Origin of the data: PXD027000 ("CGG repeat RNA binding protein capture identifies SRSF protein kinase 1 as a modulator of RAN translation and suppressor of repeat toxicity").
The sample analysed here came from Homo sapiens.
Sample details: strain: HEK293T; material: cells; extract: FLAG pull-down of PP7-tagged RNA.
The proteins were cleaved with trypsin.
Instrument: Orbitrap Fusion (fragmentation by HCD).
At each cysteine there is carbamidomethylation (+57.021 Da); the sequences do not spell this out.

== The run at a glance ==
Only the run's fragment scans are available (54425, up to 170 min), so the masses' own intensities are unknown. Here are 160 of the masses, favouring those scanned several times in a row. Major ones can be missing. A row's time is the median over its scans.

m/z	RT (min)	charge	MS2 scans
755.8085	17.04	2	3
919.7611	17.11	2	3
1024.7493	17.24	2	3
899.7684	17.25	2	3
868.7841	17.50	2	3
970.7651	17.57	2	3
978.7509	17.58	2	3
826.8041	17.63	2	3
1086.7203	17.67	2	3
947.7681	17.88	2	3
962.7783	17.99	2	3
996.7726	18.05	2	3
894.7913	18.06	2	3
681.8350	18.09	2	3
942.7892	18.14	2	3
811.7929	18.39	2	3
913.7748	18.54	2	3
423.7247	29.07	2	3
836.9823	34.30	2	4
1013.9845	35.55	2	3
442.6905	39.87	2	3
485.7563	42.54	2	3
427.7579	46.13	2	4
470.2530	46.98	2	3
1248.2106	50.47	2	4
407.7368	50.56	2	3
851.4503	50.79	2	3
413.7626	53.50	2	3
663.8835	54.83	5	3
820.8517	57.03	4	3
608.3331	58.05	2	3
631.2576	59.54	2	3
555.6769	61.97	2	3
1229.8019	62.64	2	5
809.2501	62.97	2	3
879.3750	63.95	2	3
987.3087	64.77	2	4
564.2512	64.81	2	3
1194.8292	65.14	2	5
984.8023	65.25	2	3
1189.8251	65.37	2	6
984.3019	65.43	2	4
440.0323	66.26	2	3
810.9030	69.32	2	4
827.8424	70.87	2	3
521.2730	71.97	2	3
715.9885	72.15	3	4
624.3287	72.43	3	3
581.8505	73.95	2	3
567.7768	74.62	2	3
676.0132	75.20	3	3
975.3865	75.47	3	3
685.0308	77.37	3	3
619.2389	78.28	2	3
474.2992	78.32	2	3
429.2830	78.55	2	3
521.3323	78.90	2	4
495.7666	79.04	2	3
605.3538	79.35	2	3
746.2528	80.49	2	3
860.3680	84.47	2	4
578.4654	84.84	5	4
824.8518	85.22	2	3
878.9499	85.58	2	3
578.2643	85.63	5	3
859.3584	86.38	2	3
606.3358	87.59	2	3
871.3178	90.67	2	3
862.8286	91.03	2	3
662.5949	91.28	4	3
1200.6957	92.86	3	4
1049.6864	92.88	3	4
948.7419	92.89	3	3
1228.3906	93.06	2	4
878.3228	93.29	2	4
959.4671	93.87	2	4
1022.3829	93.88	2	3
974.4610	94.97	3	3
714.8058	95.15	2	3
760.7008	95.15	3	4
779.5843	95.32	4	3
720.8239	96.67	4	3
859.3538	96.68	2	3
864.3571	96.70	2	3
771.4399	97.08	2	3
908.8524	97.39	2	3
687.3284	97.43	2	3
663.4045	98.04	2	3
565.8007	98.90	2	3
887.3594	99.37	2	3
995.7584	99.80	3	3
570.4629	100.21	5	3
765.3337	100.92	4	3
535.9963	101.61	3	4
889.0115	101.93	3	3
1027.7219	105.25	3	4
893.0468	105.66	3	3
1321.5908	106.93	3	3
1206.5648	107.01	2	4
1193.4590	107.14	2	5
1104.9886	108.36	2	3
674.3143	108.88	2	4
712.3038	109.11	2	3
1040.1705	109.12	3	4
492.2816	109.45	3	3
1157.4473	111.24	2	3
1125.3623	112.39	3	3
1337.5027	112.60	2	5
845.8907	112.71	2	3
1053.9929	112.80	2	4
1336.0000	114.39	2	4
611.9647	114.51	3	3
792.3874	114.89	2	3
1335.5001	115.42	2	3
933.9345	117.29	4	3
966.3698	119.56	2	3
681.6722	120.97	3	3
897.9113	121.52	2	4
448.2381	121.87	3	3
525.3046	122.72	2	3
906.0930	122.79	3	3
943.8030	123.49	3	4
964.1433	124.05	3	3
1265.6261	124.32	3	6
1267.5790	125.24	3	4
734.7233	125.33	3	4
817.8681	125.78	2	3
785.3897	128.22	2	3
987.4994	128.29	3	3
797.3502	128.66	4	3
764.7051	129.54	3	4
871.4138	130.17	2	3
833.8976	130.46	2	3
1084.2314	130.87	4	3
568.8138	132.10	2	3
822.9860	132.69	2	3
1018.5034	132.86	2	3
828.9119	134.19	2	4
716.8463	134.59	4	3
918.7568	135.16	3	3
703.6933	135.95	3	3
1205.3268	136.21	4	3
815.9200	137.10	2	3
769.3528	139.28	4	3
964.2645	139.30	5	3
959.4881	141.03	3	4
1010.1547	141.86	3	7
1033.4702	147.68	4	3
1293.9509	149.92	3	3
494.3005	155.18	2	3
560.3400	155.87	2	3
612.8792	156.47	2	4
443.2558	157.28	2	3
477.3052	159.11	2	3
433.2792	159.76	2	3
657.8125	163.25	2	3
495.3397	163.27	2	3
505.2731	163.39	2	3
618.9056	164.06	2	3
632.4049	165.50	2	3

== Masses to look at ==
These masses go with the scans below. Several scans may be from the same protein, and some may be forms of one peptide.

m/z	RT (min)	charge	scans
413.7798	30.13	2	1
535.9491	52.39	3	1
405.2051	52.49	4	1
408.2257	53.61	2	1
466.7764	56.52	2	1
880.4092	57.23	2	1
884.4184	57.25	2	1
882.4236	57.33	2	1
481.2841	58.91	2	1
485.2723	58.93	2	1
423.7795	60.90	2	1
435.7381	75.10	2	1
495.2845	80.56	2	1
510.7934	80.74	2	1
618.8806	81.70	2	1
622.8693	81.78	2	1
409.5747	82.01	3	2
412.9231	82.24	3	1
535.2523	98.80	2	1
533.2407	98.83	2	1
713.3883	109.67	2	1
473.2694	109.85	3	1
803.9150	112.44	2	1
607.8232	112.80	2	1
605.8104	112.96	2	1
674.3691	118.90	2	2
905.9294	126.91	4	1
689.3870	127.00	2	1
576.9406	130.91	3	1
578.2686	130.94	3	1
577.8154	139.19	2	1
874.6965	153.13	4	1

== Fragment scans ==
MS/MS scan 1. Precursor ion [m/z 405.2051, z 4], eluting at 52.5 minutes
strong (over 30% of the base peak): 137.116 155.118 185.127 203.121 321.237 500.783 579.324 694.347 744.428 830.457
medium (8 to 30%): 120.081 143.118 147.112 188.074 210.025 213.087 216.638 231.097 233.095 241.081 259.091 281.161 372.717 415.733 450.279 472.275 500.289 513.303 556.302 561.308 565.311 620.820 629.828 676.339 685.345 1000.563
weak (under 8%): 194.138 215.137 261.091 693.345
What it could be: {"VMEEEGLK[+8.0142]DEEK[+8.0142]R[+10.0083]": "secure"}
From: Serine/threonine-protein kinase 38 (STK38, Q15208)
Fragment ions: 185.127 [y_1] | 203.121 [a_2] | 216.638 [y_3-H2O^2] | 231.097 [internal EE-CO] | 233.095 [internal ME-CO] | 241.081 [internal EE-H2O] | 259.091 [internal EE] | 261.091 [internal ME] | 281.161 [y_4-H2O^2] | 321.237 [y_2] | 415.733 [y_6^2] | 450.279 [y_3] | 472.275 [y_7^2] | 500.783 [y_8^2] | 556.302 [y_9-H2O^2] | 561.308 [y_4-H2O] | 565.311 [y_9^2] | 579.324 [y_4] | 620.820 [y_10-H2O^2] | 629.828 [y_10^2] | 676.339 [y_5-H2O] | 685.345 [y_11-H2O^2] | 694.347 [y_5] | 830.457 [y_6] | 1000.563 [y_8]

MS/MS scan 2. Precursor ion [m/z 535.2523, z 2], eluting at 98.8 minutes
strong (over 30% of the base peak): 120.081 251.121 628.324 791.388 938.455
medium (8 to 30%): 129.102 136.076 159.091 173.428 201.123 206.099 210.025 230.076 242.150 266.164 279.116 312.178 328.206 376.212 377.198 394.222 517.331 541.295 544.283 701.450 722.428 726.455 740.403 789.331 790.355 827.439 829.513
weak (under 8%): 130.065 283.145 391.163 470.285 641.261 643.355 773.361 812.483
What it could be: {"MFYSFQDK[+4.0251]": "secure"}
From: Serine/threonine-protein kinase 38 (STK38, Q15208) (or a close relative)
Fragment ions: 120.081 [imm F] | 136.076 [imm Y] | 251.121 [a_2] | 266.164 [y_2] | 279.116 [b_2] | 376.212 [y_3-H2O] | 377.198 [y_3-NH3] | 391.163 [internal FQD] | 394.222 [y_3] | 541.295 [y_4] | 628.324 [y_5] | 791.388 [y_6] | 938.455 [y_7]

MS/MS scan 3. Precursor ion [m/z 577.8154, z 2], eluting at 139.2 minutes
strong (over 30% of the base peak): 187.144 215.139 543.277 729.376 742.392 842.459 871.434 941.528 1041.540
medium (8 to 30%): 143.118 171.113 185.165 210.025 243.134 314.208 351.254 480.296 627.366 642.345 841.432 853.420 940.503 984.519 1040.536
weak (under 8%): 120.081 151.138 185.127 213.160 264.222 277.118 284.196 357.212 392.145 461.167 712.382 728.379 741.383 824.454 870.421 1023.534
What it could be: {"LGLEDFESLK[+4.0251]": "secure"}
From: Serine/threonine-protein kinase 38 (STK38, Q15208)
Fragment ions: 120.081 [imm F] | 143.118 [a_2] | 151.138 [y_1] | 171.113 [b_2] | 264.222 [y_2] | 284.196 [b_3] | 351.254 [y_3] | 392.145 [internal EDF] | 480.296 [y_4] | 627.366 [y_5] | 742.392 [y_6] | 853.420 [y_7-H2O] | 871.434 [y_7] | 984.519 [y_8] | 1023.534 [y_9-H2O] | 1041.540 [y_9]

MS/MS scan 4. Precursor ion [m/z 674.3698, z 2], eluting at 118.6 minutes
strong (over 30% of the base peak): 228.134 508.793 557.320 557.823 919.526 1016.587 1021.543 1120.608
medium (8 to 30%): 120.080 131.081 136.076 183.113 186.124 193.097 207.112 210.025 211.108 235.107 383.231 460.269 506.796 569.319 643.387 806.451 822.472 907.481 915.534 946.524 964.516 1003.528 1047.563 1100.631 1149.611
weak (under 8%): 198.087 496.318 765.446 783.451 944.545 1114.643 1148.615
What it could be: {"LNVGGTYFLTTR[+6.0201]": "secure"}
From: BTB/POZ domain-containing protein KCTD5 (KCTD5, Q9NXV2)
Fragment ions: 120.080 [imm F] | 136.076 [imm Y] | 211.108 [b_2-NH3] | 228.134 [b_2] | 383.231 [y_3] | 496.318 [y_4] | 643.387 [y_5] | 806.451 [y_6] | 964.516 [y_8] | 1003.528 [y_9-H2O] | 1021.543 [y_9] | 1120.608 [y_10]

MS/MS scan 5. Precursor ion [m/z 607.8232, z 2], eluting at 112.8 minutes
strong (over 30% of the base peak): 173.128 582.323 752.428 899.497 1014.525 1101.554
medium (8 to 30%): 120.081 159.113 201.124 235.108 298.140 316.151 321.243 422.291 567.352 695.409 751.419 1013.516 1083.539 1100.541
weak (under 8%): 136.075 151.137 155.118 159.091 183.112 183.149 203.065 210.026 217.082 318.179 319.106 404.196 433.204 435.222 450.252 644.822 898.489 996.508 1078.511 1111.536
What it could be: {"LSDFGLCTGLK[+4.0251]": "secure"}
From: Serine/threonine-protein kinase 38 (STK38, Q15208) (or a close relative)
Fragment ions: 120.081 [imm F] | 151.137 [y_1] | 173.128 [a_2] | 183.112 [b_2-H2O] | 201.124 [b_2] | 203.065 [internal SD] | 298.140 [b_3-H2O] | 316.151 [b_3] | 318.179 [internal FGL] | 319.106 [internal CTG] | 321.243 [y_3] | 422.291 [y_4] | 450.252 [y_8^2] | 582.323 [y_5] | 695.409 [y_6] | 752.428 [y_7] | 899.497 [y_8] | 996.508 [y_9-H2O] | 1014.525 [y_9] | 1083.539 [y_10-H2O] | 1101.554 [y_10]

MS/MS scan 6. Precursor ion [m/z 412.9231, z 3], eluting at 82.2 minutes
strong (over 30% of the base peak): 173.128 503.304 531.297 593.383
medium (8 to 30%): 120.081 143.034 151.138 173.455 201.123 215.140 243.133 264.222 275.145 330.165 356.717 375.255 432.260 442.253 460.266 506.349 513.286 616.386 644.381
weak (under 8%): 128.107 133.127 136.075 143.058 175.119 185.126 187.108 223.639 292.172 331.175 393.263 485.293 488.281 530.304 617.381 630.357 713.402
What it could be: {"ER[+6.0201]PAAISIEIK[+4.0251]": "secure"}
From: Serine/threonine-protein kinase 38 (STK38, Q15208)
Fragment ions: 133.127 [y_1-H2O] | 151.138 [y_1] | 173.128 [internal IS-CO] | 201.123 [internal IS] | 215.140 [internal IE-CO] | 243.133 [internal IE] | 264.222 [y_2] | 275.145 [b_2-NH3] | 292.172 [b_2] | 330.165 [internal SIE] | 375.255 [y_3-H2O] | 393.263 [y_3] | 442.253 [b_4-H2O] | 460.266 [b_4] | 503.304 [a_5] | 506.349 [y_4] | 513.286 [b_5-H2O] | 531.297 [b_5] | 593.383 [y_5] | 616.386 [a_6] | 644.381 [b_6] | 713.402 [b_7-H2O]

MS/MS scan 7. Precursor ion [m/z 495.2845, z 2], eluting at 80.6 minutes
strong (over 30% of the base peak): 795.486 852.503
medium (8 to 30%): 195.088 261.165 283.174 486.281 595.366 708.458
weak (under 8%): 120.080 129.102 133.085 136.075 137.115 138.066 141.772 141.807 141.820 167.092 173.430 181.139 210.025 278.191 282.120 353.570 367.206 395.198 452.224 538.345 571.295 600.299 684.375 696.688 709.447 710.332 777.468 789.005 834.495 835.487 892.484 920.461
What it could be: {"HGSLGFLPR[+6.0201]": "secure"}
From: Large ribosomal subunit protein uL3 (RPL3, P39023)
Fragment ions: 120.080 [imm F] | 167.092 [a_2] | 181.139 [y_1] | 195.088 [b_2] | 261.165 [y_2-NH3] | 278.191 [y_2] | 282.120 [b_3] | 452.224 [b_5] | 486.281 [prec-H2O^2] | 538.345 [y_4] | 595.366 [y_5] | 708.458 [y_6] | 777.468 [y_7-H2O] | 795.486 [y_7] | 834.495 [y_8-H2O] | 835.487 [y_8-NH3] | 852.503 [y_8]

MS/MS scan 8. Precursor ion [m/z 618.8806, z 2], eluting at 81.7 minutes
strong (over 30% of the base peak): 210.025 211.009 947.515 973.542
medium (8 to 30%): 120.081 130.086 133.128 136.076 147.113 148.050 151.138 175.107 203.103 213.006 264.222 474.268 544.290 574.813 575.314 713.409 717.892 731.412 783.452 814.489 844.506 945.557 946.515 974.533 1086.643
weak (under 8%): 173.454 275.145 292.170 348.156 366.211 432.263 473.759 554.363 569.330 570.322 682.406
The same neutral mass as scan 6, in a different charge state. Recurring here: scan 6's b_2, y_1 and y_2.
What it could be: {"ER[+6.0201]PAAISIEIK[+4.0251]": "secure"}
From: Serine/threonine-protein kinase 38 (STK38, Q15208)
Fragment ions: 133.128 [y_1-H2O] | 151.138 [y_1] | 264.222 [y_2] | 275.145 [b_2-NH3] | 292.170 [b_2] | 366.211 [b_7^2] | 554.363 [y_10^2] | 713.409 [b_7-H2O] | 731.412 [b_7] | 844.506 [b_8] | 973.542 [b_9] | 1086.643 [b_10]

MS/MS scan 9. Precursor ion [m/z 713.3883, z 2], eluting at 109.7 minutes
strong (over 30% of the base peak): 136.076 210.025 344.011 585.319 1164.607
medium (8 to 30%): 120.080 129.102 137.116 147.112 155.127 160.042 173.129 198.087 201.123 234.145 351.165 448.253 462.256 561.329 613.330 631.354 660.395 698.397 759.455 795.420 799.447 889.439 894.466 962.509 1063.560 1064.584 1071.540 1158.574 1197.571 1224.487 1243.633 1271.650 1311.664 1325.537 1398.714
What it could be: {"TR[+10.0083]LGLEDFESLK[+8.0142]": "uncertain"}
From: Serine/threonine-protein kinase 38 (STK38, Q15208), if the peptide is right
Fragment ions: 120.080 [imm F] | 137.116 [y_1-H2O] | 155.127 [y_1] | 631.354 [y_5] | 795.420 [b_7] | 1071.540 [b_9] | 1158.574 [b_10] | 1271.650 [b_11]

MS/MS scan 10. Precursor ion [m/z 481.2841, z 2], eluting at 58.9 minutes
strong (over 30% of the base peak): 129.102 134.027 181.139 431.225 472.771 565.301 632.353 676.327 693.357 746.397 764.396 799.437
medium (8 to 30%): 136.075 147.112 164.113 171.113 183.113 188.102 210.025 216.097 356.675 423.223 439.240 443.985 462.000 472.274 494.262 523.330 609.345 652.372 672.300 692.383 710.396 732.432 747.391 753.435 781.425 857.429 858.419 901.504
What it could be: {"R[+6.0201]FEGLTAR[+6.0201]": "secure"}
From: Serine/threonine-protein kinase 38 (STK38, Q15208)
Fragment ions: 164.113 [y_1-NH3] | 181.139 [y_1] | 439.240 [b_3] | 472.274 [prec-H2O^2] | 472.771 [prec-NH3^2] | 523.330 [y_5] | 609.345 [b_5] | 652.372 [y_6] | 692.383 [b_6-H2O] | 710.396 [b_6] | 753.435 [a_7] | 764.396 [b_7-NH3] | 781.425 [b_7] | 799.437 [y_7]

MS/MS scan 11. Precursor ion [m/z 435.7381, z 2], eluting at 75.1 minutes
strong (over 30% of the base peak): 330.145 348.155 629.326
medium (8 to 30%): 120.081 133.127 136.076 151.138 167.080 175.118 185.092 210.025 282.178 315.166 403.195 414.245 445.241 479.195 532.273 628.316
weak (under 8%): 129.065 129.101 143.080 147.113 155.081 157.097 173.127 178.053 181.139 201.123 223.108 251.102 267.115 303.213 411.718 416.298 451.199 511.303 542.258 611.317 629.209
What it could be: {"GAIPSYMK[+4.0251]": "secure"}
From: Serine/threonine-protein kinase 38 (STK38, Q15208)
Fragment ions: 129.065 [b_2] | 133.127 [y_1-H2O] | 136.076 [imm Y] | 151.138 [y_1] | 157.097 [internal PS-CO] | 167.080 [internal PS-H2O] | 185.092 [internal PS] | 223.108 [internal SY-CO] | 251.102 [internal SY] | 282.178 [y_2] | 315.166 [y_5^2] | 330.145 [internal PSY-H2O] | 348.155 [internal PSY] | 445.241 [y_3] | 479.195 [internal PSYM] | 532.273 [y_4] | 611.317 [y_5-H2O] | 629.326 [y_5]

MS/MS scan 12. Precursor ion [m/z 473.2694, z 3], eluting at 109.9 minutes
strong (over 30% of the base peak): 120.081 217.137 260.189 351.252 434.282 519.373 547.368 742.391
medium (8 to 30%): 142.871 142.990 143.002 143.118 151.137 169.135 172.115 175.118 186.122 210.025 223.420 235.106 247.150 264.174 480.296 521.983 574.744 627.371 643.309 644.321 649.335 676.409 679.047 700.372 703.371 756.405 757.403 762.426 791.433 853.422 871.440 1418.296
Relative to scan 3, the neutral mass is about 263.17 Da heavier. Recurring here: that scan's y_1, y_3, y_4, y_5, y_6 and y_7. Shifted by that mass: that scan's b_2 to 434.282 (b_4 here), b_3 to 547.368 (b_5 here).
What it could be: {"TR[+6.0201]LGLEDFESLK[+4.0251]": "secure"}
From: Serine/threonine-protein kinase 38 (STK38, Q15208)
Fragment ions: 120.081 [imm F] | 151.137 [y_1] | 247.150 [b_2-NH3] | 264.174 [b_2] | 351.252 [y_3] | 434.282 [b_4] | 480.296 [y_4] | 519.373 [a_5] | 547.368 [b_5] | 627.371 [y_5] | 676.409 [b_6] | 742.391 [y_6] | 791.433 [b_7] | 853.422 [y_7-H2O] | 871.440 [y_7]

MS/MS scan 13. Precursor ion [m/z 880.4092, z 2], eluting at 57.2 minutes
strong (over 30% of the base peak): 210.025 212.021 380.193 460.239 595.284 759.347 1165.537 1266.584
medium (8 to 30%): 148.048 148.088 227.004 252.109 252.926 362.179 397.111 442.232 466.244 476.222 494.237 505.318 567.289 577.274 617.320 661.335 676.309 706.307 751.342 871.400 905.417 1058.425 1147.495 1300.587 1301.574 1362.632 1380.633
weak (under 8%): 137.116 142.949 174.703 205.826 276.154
What it could be: {"ELHNTPYGTASEPSEK": "secure"}
From: BTB/POZ domain-containing protein KCTD5 (KCTD5, Q9NXV2)
Fragment ions: 252.109 [internal HN] | 276.154 [y_2] | 362.179 [b_3-H2O] | 380.193 [b_3] | 442.232 [y_4-H2O] | 460.239 [y_4] | 466.244 [a_4] | 476.222 [b_4-H2O] | 494.237 [b_4] | 567.289 [a_5] | 577.274 [b_5-H2O] | 595.284 [b_5] | 676.309 [y_6] | 759.347 [y_14^2] | 871.400 [prec-H2O^2] | 905.417 [y_9] | 1165.537 [y_11] | 1266.584 [y_12] | 1300.587 [b_12] | 1362.632 [y_13-H2O] | 1380.633 [y_13]

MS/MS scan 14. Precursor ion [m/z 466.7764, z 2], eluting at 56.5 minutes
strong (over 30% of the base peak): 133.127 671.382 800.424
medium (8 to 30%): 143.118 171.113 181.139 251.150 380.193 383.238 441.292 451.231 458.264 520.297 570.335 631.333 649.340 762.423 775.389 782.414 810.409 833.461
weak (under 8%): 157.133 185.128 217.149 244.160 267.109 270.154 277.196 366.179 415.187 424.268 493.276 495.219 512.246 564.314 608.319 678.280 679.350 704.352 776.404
What it could be: {"K[+4.0251]ETEFLR[+6.0201]": "secure"}
From: Serine/threonine-protein kinase 38 (STK38, Q15208) (or a close relative)
Fragment ions: 181.139 [y_1] | 244.160 [b_2-H2O] | 277.196 [y_2-NH3] | 424.268 [y_3-NH3] | 441.292 [y_3] | 458.264 [prec-NH3^2] | 570.335 [y_4] | 671.382 [y_5] | 782.414 [y_6-H2O] | 800.424 [y_6]

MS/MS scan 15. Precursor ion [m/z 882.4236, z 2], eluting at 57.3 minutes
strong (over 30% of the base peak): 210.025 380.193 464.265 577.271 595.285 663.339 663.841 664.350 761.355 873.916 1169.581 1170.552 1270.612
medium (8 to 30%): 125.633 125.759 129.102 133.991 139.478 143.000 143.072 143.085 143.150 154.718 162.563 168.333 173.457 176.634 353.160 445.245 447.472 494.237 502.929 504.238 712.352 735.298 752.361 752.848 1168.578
Relative to scan 13, this peptide measures about 4.03 Da heavier. Shared peaks include that scan's b_3, b_4 and b_5. Shifted by that mass, divided by the ion's charge: scan 13's y_4 to 464.265, y_12 to 1270.612, y_14^2 to 761.355.
What it could be: {"ELHNTPYGTASEPSEK[+4.0251]": "probable"}
From: BTB/POZ domain-containing protein KCTD5 (KCTD5, Q9NXV2)
Fragment ions: 353.160 [internal HNT] | 380.193 [b_3] | 464.265 [y_4] | 494.237 [b_4] | 577.271 [b_5-H2O] | 595.285 [b_5] | 752.361 [y_14-H2O^2] | 752.848 [y_14-NH3^2] | 761.355 [y_14^2] | 873.916 [prec-NH3^2] | 1270.612 [y_12]

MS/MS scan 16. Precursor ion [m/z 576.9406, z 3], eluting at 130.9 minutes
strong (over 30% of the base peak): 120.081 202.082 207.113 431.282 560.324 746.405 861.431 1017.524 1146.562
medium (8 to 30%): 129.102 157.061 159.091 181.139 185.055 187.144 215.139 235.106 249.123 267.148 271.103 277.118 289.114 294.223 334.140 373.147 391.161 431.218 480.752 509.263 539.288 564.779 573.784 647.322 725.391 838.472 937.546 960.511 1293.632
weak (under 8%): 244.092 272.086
What it could be: {"SNSFFEGVDWEHIR[+6.0201]": "secure"}
From: Serine/threonine-protein kinase 38 (STK38, Q15208)
Fragment ions: 120.081 [imm F] | 159.091 [imm W] | 181.139 [y_1] | 185.055 [b_2-NH3] | 202.082 [b_2] | 207.113 [internal SF-CO] | 235.106 [internal SF] | 249.123 [internal FE-CO] | 271.103 [b_3-H2O] | 272.086 [b_3-NH3] | 277.118 [internal FE] | 289.114 [b_3] | 294.223 [y_2] | 334.140 [internal FEG] | 431.218 [y_6^2] | 431.282 [y_3] | 480.752 [y_7^2] | 509.263 [y_8^2] | 560.324 [y_4] | 564.779 [y_9-H2O^2] | 573.784 [y_9^2] | 647.322 [y_10^2] | 746.405 [y_5] | 861.431 [y_6] | 1017.524 [y_8] | 1146.562 [y_9] | 1293.632 [y_10]

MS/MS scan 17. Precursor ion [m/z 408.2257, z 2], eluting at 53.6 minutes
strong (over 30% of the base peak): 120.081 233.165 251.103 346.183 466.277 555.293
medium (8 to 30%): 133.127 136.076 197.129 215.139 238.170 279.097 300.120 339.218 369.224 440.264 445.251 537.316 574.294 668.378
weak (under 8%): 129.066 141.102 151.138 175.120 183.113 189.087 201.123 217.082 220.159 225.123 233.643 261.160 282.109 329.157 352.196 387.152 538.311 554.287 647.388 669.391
What it could be: {"FIDTTSK[+4.0251]": "secure"}
From: Large ribosomal subunit protein uL3 (RPL3, P39023) (or a close relative)
Fragment ions: 120.081 [imm F] | 133.127 [y_1-H2O] | 151.138 [y_1] | 189.087 [internal TS] | 217.082 [internal DT] | 220.159 [y_2-H2O] | 233.165 [a_2] | 238.170 [y_2] | 261.160 [b_2] | 339.218 [y_3] | 440.264 [y_4] | 555.293 [y_5] | 668.378 [y_6]

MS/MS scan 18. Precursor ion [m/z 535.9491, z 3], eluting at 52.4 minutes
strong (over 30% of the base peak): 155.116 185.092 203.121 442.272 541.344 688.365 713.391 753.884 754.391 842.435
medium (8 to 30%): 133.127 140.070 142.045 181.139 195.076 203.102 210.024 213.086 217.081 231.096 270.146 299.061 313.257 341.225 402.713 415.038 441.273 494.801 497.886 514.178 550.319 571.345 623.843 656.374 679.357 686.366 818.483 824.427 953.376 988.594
Relative to scan 1, the neutral mass is about 11.97 Da lighter. Moved by the same mass, divided by the ion's charge: that scan's y_6 to 818.483, y_8 to 988.594, y_8^2 to 494.801, y_10^2 to 623.843.
What it could be: {"VMEEEGLK[+4.0251]DEEK[+4.0251]R[+6.0201]": "secure"}
From: Serine/threonine-protein kinase 38 (STK38, Q15208)
Fragment ions: 181.139 [y_1] | 203.121 [a_2] | 313.257 [y_2] | 494.801 [y_8^2] | 550.319 [y_9-H2O^2] | 571.345 [y_4] | 623.843 [y_10^2] | 679.357 [y_11-H2O^2] | 686.366 [y_5] | 688.365 [y_11^2] | 753.884 [y_12^2] | 754.391 [y_12^2 M+1] | 818.483 [y_6] | 988.594 [y_8]

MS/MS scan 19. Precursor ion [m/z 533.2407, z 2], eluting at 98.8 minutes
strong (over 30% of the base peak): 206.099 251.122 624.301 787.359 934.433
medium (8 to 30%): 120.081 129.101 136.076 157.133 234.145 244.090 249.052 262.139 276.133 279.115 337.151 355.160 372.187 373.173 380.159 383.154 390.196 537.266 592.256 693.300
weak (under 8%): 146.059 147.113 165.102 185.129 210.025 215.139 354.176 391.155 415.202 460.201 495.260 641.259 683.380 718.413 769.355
Relative to scan 2, the neutral mass is about 4.02 Da lighter. Recurring here: scan 2's b_2. Shifted by that mass: that scan's y_2 to 262.139, y_3 to 390.196, y_4 to 537.266, y_5 to 624.301, y_6 to 787.359.
What it could be: {"MFYSFQDK": "secure"}
From: Serine/threonine-protein kinase 38 (STK38, Q15208) (or a close relative)
Fragment ions: 120.081 [imm F] | 129.101 [y_1-H2O] | 136.076 [imm Y] | 147.113 [y_1] | 244.090 [internal QD] | 251.122 [a_2] | 262.139 [y_2] | 276.133 [internal FQ] | 279.115 [b_2] | 372.187 [y_3-H2O] | 373.173 [y_3-NH3] | 390.196 [y_3] | 537.266 [y_4] | 624.301 [y_5] | 769.355 [y_6-H2O] | 787.359 [y_6] | 934.433 [y_7]

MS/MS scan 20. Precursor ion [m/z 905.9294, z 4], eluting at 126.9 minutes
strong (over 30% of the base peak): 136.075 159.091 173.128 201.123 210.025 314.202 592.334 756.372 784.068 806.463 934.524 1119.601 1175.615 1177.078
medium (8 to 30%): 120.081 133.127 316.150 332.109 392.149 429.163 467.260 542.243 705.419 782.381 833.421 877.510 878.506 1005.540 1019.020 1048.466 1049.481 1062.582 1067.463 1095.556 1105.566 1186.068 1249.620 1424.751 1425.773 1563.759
What it could be: {"SIDDTSNFDEFPESDILK[+4.0251]PTVATSNHPETDYK[+4.0251]": "uncertain"}
From: Serine/threonine-protein kinase 38 (STK38, Q15208), if the peptide is right
Fragment ions: 120.081 [imm F] | 133.127 [y_1-H2O] | 136.075 [imm Y] | 173.128 [a_2] | 201.123 [b_2] | 314.202 [y_2] | 316.150 [b_3] | 332.109 [internal DDT] | 429.163 [internal PESD] | 542.243 [internal PESDI] | 756.372 [y_6] | 782.381 [y_14^2] | 784.068 [y_21^3] | 1175.615 [y_21^2] | 1563.759 [y_14]

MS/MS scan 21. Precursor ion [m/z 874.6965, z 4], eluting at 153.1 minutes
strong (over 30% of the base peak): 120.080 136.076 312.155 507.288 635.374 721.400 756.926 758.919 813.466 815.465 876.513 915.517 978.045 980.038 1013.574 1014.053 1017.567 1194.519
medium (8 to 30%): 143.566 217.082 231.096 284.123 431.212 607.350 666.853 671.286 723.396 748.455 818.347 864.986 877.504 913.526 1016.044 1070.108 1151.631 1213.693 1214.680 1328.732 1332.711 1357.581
What it could be: {"DTLTEEETQFYIAETVLAIDSIHQLGFIHR[+6.0201]": "secure"}
From: Serine/threonine-protein kinase 38 (STK38, Q15208)
Fragment ions: 120.080 [imm F] | 136.076 [imm Y] | 217.082 [b_2] | 231.096 [internal TE] | 312.155 [b_3-H2O] | 431.212 [b_4] | 507.288 [y_8^2] | 607.350 [y_10^2] | 635.374 [y_5] | 671.286 [b_6-H2O] | 721.400 [y_12^2] | 748.455 [y_6] | 756.926 [y_13^2] | 813.466 [y_14^2] | 818.347 [b_7] | 876.513 [y_7] | 913.526 [y_16^2] | 978.045 [y_17^2] | 1013.574 [y_8] | 1070.108 [y_19^2] | 1151.631 [y_20^2] | 1194.519 [b_10] | 1213.693 [y_10] | 1328.732 [y_11] | 1357.581 [b_11]

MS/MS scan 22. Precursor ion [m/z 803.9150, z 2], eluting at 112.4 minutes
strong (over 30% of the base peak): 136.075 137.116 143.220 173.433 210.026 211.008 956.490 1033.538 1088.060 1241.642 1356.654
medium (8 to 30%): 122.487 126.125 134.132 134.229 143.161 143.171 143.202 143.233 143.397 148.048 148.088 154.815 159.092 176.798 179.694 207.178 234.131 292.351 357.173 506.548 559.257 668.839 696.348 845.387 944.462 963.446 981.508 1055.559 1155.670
What it could be: {"NK[+8.0142]DWVFINYTYK[+8.0142]": "probable"}
From: Serine/threonine-protein kinase 38 (STK38, Q15208)
Fragment ions: 136.075 [imm Y] | 137.116 [y_1-H2O] | 159.092 [imm W] | 234.131 [b_2-NH3] | 696.348 [y_5] | 956.490 [y_7] | 1055.559 [y_8] | 1241.642 [y_9] | 1356.654 [y_10]

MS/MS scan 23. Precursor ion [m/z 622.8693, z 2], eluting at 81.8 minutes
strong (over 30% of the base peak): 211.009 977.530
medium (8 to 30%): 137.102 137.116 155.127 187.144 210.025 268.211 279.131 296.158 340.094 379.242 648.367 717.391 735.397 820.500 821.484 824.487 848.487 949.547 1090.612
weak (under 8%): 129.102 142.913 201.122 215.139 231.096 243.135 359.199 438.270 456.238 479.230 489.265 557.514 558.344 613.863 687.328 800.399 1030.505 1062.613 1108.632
What it could be: {"ER[+10.0083]PAAISIEIK[+8.0142]": "secure"}
From: Serine/threonine-protein kinase 38 (STK38, Q15208)
Fragment ions: 137.116 [y_1-H2O] | 155.127 [y_1] | 201.122 [internal IS] | 215.139 [internal IE-CO] | 243.135 [internal IE] | 268.211 [y_2] | 279.131 [b_2-NH3] | 296.158 [b_2] | 359.199 [b_7-H2O^2] | 379.242 [y_3-H2O] | 489.265 [b_9^2] | 558.344 [y_10^2] | 613.863 [prec-H2O^2] | 648.367 [b_6] | 717.391 [b_7-H2O] | 735.397 [b_7] | 848.487 [b_8] | 977.530 [b_9] | 1062.613 [a_10] | 1090.612 [b_10]

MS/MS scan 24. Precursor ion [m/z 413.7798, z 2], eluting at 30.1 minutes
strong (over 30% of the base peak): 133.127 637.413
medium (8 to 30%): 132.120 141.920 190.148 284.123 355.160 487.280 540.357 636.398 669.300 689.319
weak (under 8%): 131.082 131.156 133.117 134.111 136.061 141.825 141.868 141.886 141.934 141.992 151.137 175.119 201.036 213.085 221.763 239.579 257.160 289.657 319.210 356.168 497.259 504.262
What it could be: {"K[+4.0251]GPAEK[+4.0251]GK[+4.0251]": "secure"}
From: Cohesin subunit SA-2 (STAG2, Q8N3U4)
Fragment ions: 133.127 [y_1-H2O] | 134.111 [y_1-NH3] | 151.137 [y_1] | 190.148 [b_2] | 319.210 [y_6^2] | 355.160 [internal GPAE] | 487.280 [b_5] | 540.357 [y_5] | 637.413 [y_6]

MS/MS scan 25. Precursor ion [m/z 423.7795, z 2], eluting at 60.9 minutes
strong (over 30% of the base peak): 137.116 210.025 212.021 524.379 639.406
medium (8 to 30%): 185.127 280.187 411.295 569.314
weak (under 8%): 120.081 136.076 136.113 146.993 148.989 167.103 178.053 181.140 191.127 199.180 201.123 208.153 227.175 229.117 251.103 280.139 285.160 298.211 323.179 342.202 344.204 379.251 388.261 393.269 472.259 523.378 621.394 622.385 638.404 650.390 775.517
What it could be: {"AK[+8.0142]DLILR[+10.0083]": "secure"}
From: Serine/threonine-protein kinase 38 (STK38, Q15208) (or a close relative)
Fragment ions: 185.127 [y_1] | 191.127 [b_2-NH3] | 199.180 [internal LI-CO] | 201.123 [internal DL-CO] | 208.153 [b_2] | 227.175 [internal LI] | 229.117 [internal DL] | 298.211 [y_2] | 323.179 [b_3] | 342.202 [internal DLI] | 388.261 [y_6^2] | 411.295 [y_3] | 524.379 [y_4] | 621.394 [y_5-H2O] | 622.385 [y_5-NH3] | 639.406 [y_5] | 775.517 [y_6]

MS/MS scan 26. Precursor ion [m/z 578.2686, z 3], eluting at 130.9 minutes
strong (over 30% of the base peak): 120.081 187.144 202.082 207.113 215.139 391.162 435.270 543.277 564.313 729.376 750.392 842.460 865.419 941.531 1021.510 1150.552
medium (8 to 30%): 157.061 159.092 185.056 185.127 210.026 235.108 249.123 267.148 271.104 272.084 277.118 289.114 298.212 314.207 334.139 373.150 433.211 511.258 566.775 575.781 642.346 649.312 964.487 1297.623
Relative to scan 16, this peptide measures about 3.98 Da heavier. The peaks in common include that scan's b_2 and b_3. Moved by the same mass: that scan's y_1 to 185.127, y_2 to 298.212, y_3 to 435.270, y_4 to 564.313, y_5 to 750.392.
What it could be: {"SNSFFEGVDWEHIR[+10.0083]": "secure"}
From: Serine/threonine-protein kinase 38 (STK38, Q15208)
Fragment ions: 120.081 [imm F] | 159.092 [imm W] | 185.056 [b_2-NH3] | 185.127 [y_1] | 202.082 [b_2] | 207.113 [internal SF-CO] | 235.108 [internal SF] | 249.123 [internal FE-CO] | 271.104 [b_3-H2O] | 272.084 [b_3-NH3] | 277.118 [internal FE] | 289.114 [b_3] | 298.212 [y_2] | 334.139 [internal FEG] | 433.211 [y_6^2] | 435.270 [y_3] | 511.258 [y_8^2] | 564.313 [y_4] | 566.775 [y_9-H2O^2] | 575.781 [y_9^2] | 649.312 [y_10^2] | 750.392 [y_5] | 865.419 [y_6] | 964.487 [y_7] | 1021.510 [y_8] | 1150.552 [y_9] | 1297.623 [y_10]

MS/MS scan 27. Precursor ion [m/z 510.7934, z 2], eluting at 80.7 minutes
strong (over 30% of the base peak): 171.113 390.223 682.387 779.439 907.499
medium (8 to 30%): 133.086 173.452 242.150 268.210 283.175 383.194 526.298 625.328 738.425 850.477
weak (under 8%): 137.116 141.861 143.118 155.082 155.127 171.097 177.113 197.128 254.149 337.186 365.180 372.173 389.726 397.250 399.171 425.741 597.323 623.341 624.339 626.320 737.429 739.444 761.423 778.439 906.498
What it could be: {"IGAPGVEEIK[+8.0142]": "secure"}
From: Serine/threonine-protein kinase 38 (STK38, Q15208)
Fragment ions: 137.116 [y_1-H2O] | 143.118 [a_2] | 155.082 [internal PG] | 155.127 [y_1] | 171.113 [b_2] | 242.150 [b_3] | 254.149 [internal PGV] | 268.210 [y_2] | 383.194 [internal PGVE] | 390.223 [y_7^2] | 397.250 [y_3] | 425.741 [y_8^2] | 526.298 [y_4] | 624.339 [b_7] | 682.387 [y_6] | 761.423 [y_7-H2O] | 779.439 [y_7] | 850.477 [y_8] | 907.499 [y_9]

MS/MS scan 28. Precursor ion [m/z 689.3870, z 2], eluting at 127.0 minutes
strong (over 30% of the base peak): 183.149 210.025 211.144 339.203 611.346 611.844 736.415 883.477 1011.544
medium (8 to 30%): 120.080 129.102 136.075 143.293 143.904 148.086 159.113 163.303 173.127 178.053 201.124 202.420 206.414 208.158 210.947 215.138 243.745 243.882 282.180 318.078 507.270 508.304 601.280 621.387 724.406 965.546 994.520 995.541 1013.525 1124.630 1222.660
What it could be: {"GVPLQFDINSVGK[+4.0251]": "secure"}
From: UAP56-interacting factor (FYTTD1, Q96QD9)
Fragment ions: 120.080 [imm F] | 129.102 [a_2] | 208.158 [y_2] | 339.203 [internal PLQ] | 508.304 [y_5] | 611.346 [y_11^2] | 611.844 [y_11^2 M+1] | 621.387 [y_6] | 736.415 [y_7] | 883.477 [y_8] | 994.520 [y_9-NH3] | 1011.544 [y_9] | 1124.630 [y_10]

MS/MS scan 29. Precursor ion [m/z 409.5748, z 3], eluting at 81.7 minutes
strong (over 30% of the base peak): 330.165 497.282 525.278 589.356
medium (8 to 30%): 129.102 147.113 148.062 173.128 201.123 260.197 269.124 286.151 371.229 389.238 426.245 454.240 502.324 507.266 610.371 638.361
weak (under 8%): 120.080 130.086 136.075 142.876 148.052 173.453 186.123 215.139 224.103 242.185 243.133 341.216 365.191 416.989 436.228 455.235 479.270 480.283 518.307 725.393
What it could be: {"ERPAAISIEIK": "secure"}
From: Serine/threonine-protein kinase 38 (STK38, Q15208)
Fragment ions: 129.102 [y_1-H2O] | 130.086 [y_1-NH3] | 147.113 [y_1] | 173.128 [internal IS-CO] | 201.123 [internal IS] | 215.139 [internal IE-CO] | 242.185 [y_2-H2O] | 243.133 [internal IE] | 260.197 [y_2] | 269.124 [b_2-NH3] | 286.151 [b_2] | 330.165 [internal SIE] | 365.191 [b_3-H2O] | 371.229 [y_3-H2O] | 389.238 [y_3] | 426.245 [a_4] | 436.228 [b_4-H2O] | 454.240 [b_4] | 497.282 [a_5] | 502.324 [y_4] | 507.266 [b_5-H2O] | 525.278 [b_5] | 589.356 [y_5] | 610.371 [a_6] | 638.361 [b_6] | 725.393 [b_7]

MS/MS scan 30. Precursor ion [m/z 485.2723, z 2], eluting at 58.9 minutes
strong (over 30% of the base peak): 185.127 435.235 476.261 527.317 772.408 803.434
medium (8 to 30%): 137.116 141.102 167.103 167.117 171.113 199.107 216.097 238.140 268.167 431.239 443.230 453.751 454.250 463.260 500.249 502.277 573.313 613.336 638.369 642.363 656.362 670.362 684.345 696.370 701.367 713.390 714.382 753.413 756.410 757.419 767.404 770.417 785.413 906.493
What it could be: {"R[+10.0083]FEGLTAR[+10.0083]": "secure"}
From: Serine/threonine-protein kinase 38 (STK38, Q15208)
Fragment ions: 167.117 [y_1-H2O] | 171.113 [internal GL] | 185.127 [y_1] | 443.230 [b_3] | 476.261 [prec-H2O^2] | 500.249 [b_4] | 527.317 [y_5] | 613.336 [b_5] | 656.362 [y_6] | 696.370 [b_6-H2O] | 714.382 [b_6] | 757.419 [a_7] | 767.404 [b_7-H2O] | 785.413 [b_7] | 803.434 [y_7]

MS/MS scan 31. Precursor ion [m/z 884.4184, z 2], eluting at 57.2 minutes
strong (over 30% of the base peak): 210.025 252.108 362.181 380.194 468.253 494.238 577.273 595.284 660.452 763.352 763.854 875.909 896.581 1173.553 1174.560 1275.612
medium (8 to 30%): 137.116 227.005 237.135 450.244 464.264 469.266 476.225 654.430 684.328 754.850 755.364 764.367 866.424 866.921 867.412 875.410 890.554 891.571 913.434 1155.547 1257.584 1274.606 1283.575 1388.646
Compared with scan 13, this peptide measures about 8.02 Da heavier. Shared peaks include scan 13's b_3, b_4 and b_5. Shifted by that mass: that scan's y_4 to 468.253, y_6 to 684.328, y_9 to 913.434, y_11 to 1173.553, y_12 to 1274.606.
What it could be: {"ELHNTPYGTASEPSEK[+8.0142]": "secure"}
From: BTB/POZ domain-containing protein KCTD5 (KCTD5, Q9NXV2)
Fragment ions: 137.116 [y_1-H2O] | 252.108 [internal HN] | 362.181 [b_3-H2O] | 380.194 [b_3] | 450.244 [y_4-H2O] | 468.253 [y_4] | 476.225 [b_4-H2O] | 494.238 [b_4] | 577.273 [b_5-H2O] | 595.284 [b_5] | 684.328 [y_6] | 754.850 [y_14-NH3^2] | 755.364 [y_7] | 763.352 [y_14^2] | 763.854 [y_14^2 M+1] | 875.410 [prec-H2O^2] | 875.909 [prec-NH3^2] | 913.434 [y_9] | 1155.547 [y_11-H2O] | 1173.553 [y_11] | 1174.560 [y_11 M+1] | 1257.584 [y_12-NH3] | 1274.606 [y_12] | 1275.612 [y_12 M+1] | 1283.575 [b_12-NH3] | 1388.646 [y_13]

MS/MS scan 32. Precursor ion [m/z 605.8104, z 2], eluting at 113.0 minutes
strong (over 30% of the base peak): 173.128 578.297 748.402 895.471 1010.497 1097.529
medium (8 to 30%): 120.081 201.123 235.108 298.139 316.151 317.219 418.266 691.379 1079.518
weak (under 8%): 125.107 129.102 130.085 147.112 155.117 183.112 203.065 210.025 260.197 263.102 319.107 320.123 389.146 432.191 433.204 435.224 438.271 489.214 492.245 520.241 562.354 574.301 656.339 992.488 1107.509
Compared with scan 5, this peptide measures about 4.03 Da lighter. Shared peaks include that scan's b_2 and b_3. Shifted by that mass: that scan's y_1 to 147.112, y_3 to 317.219, y_4 to 418.266, y_5 to 578.297, y_6 to 691.379.
What it could be: {"LSDFGLCTGLK": "secure"}
From: Serine/threonine-protein kinase 38 (STK38, Q15208) (or a close relative)
Fragment ions: 120.081 [imm F] | 129.102 [y_1-H2O] | 130.085 [y_1-NH3] | 147.112 [y_1] | 173.128 [a_2] | 183.112 [b_2-H2O] | 201.123 [b_2] | 203.065 [internal SD] | 235.108 [internal DF-CO] | 260.197 [y_2] | 263.102 [internal DF] | 298.139 [b_3-H2O] | 316.151 [b_3] | 317.219 [y_3] | 319.107 [internal CTG] | 320.123 [internal DFG] | 418.266 [y_4] | 432.191 [internal GLCT] | 492.245 [a_5] | 520.241 [b_5] | 578.297 [y_5] | 691.379 [y_6] | 748.402 [y_7] | 895.471 [y_8] | 992.488 [y_9-H2O] | 1010.497 [y_9] | 1079.518 [y_10-H2O] | 1097.529 [y_10]

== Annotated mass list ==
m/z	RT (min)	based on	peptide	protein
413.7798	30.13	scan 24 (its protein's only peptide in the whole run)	K[+4.0251]GPAEK[+4.0251]GK[+4.0251]	STAG2 (rests on one peptide)
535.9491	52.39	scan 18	VMEEEGLK[+4.0251]DEEK[+4.0251]R[+6.0201]	STK38
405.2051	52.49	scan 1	VMEEEGLK[+8.0142]DEEK[+8.0142]R[+10.0083]	STK38
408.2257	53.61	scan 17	FIDTTSK[+4.0251]	RPL3 (or a close relative)
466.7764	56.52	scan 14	K[+4.0251]ETEFLR[+6.0201]	STK38 (or a close relative)
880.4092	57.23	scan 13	ELHNTPYGTASEPSEK	KCTD5
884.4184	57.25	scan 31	ELHNTPYGTASEPSEK[+8.0142]	KCTD5
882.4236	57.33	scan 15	ELHNTPYGTASEPSEK[+4.0251]	KCTD5
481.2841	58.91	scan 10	R[+6.0201]FEGLTAR[+6.0201]	STK38
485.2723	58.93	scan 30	R[+10.0083]FEGLTAR[+10.0083]	STK38
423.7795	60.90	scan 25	AK[+8.0142]DLILR[+10.0083]	STK38 (or a close relative)
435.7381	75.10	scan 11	GAIPSYMK[+4.0251]	STK38
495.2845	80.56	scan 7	HGSLGFLPR[+6.0201]	RPL3
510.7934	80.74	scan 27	IGAPGVEEIK[+8.0142]	STK38
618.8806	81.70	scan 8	ER[+6.0201]PAAISIEIK[+4.0251]	STK38
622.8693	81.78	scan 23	ER[+10.0083]PAAISIEIK[+8.0142]	STK38
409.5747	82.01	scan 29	ERPAAISIEIK	STK38
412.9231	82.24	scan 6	ER[+6.0201]PAAISIEIK[+4.0251]	STK38
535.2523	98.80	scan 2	MFYSFQDK[+4.0251]	STK38 (or a close relative)
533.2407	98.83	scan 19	MFYSFQDK	STK38 (or a close relative)
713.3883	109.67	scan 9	TR[+10.0083]LGLEDFESLK[+8.0142] (uncertain)	STK38, if the peptide is right
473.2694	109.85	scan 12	TR[+6.0201]LGLEDFESLK[+4.0251]	STK38
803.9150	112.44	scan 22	NK[+8.0142]DWVFINYTYK[+8.0142]	STK38
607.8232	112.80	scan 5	LSDFGLCTGLK[+4.0251]	STK38 (or a close relative)
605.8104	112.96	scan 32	LSDFGLCTGLK	STK38 (or a close relative)
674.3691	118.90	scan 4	LNVGGTYFLTTR[+6.0201]	KCTD5
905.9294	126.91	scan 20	SIDDTSNFDEFPESDILK[+4.0251]PTVATSNHPETDYK[+4.0251] (uncertain)	STK38, if the peptide is right
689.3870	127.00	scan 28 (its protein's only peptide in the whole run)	GVPLQFDINSVGK[+4.0251]	FYTTD1 (rests on one peptide)
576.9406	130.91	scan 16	SNSFFEGVDWEHIR[+6.0201]	STK38
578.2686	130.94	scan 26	SNSFFEGVDWEHIR[+10.0083]	STK38
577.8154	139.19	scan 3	LGLEDFESLK[+4.0251]	STK38
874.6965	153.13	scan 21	DTLTEEETQFYIAETVLAIDSIHQLGFIHR[+6.0201]	STK38

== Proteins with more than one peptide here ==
- Scans 1, 2, 3, 5, 6, 8, 10, 11, 12, 14, 16, 18, 19, 21, 22, 23, 25, 26, 27, 29, 30 and 32: 14 peptides of Serine/threonine-protein kinase 38 (STK38, Q15208). These scans cover residues 51-63, 72-78, 82-93, 152-159, 182-211, 228-238, 353-359, 368-402 and 435-462 of its 465 residues. 4 of the peptides could also come from a close relative. Scans 9 and 20 may belong here too.
- Scans 4, 13, 15 and 31: 2 peptides of BTB/POZ domain-containing protein KCTD5 (KCTD5, Q9NXV2). These scans cover residues 48-59 and 208-223 of its 234 residues.
- Scans 7 and 17: 2 peptides of Large ribosomal subunit protein uL3 (RPL3, P39023). These scans cover residues 11-19 and 367-373 of its 403 residues. 1 of the peptides could also come from a close relative.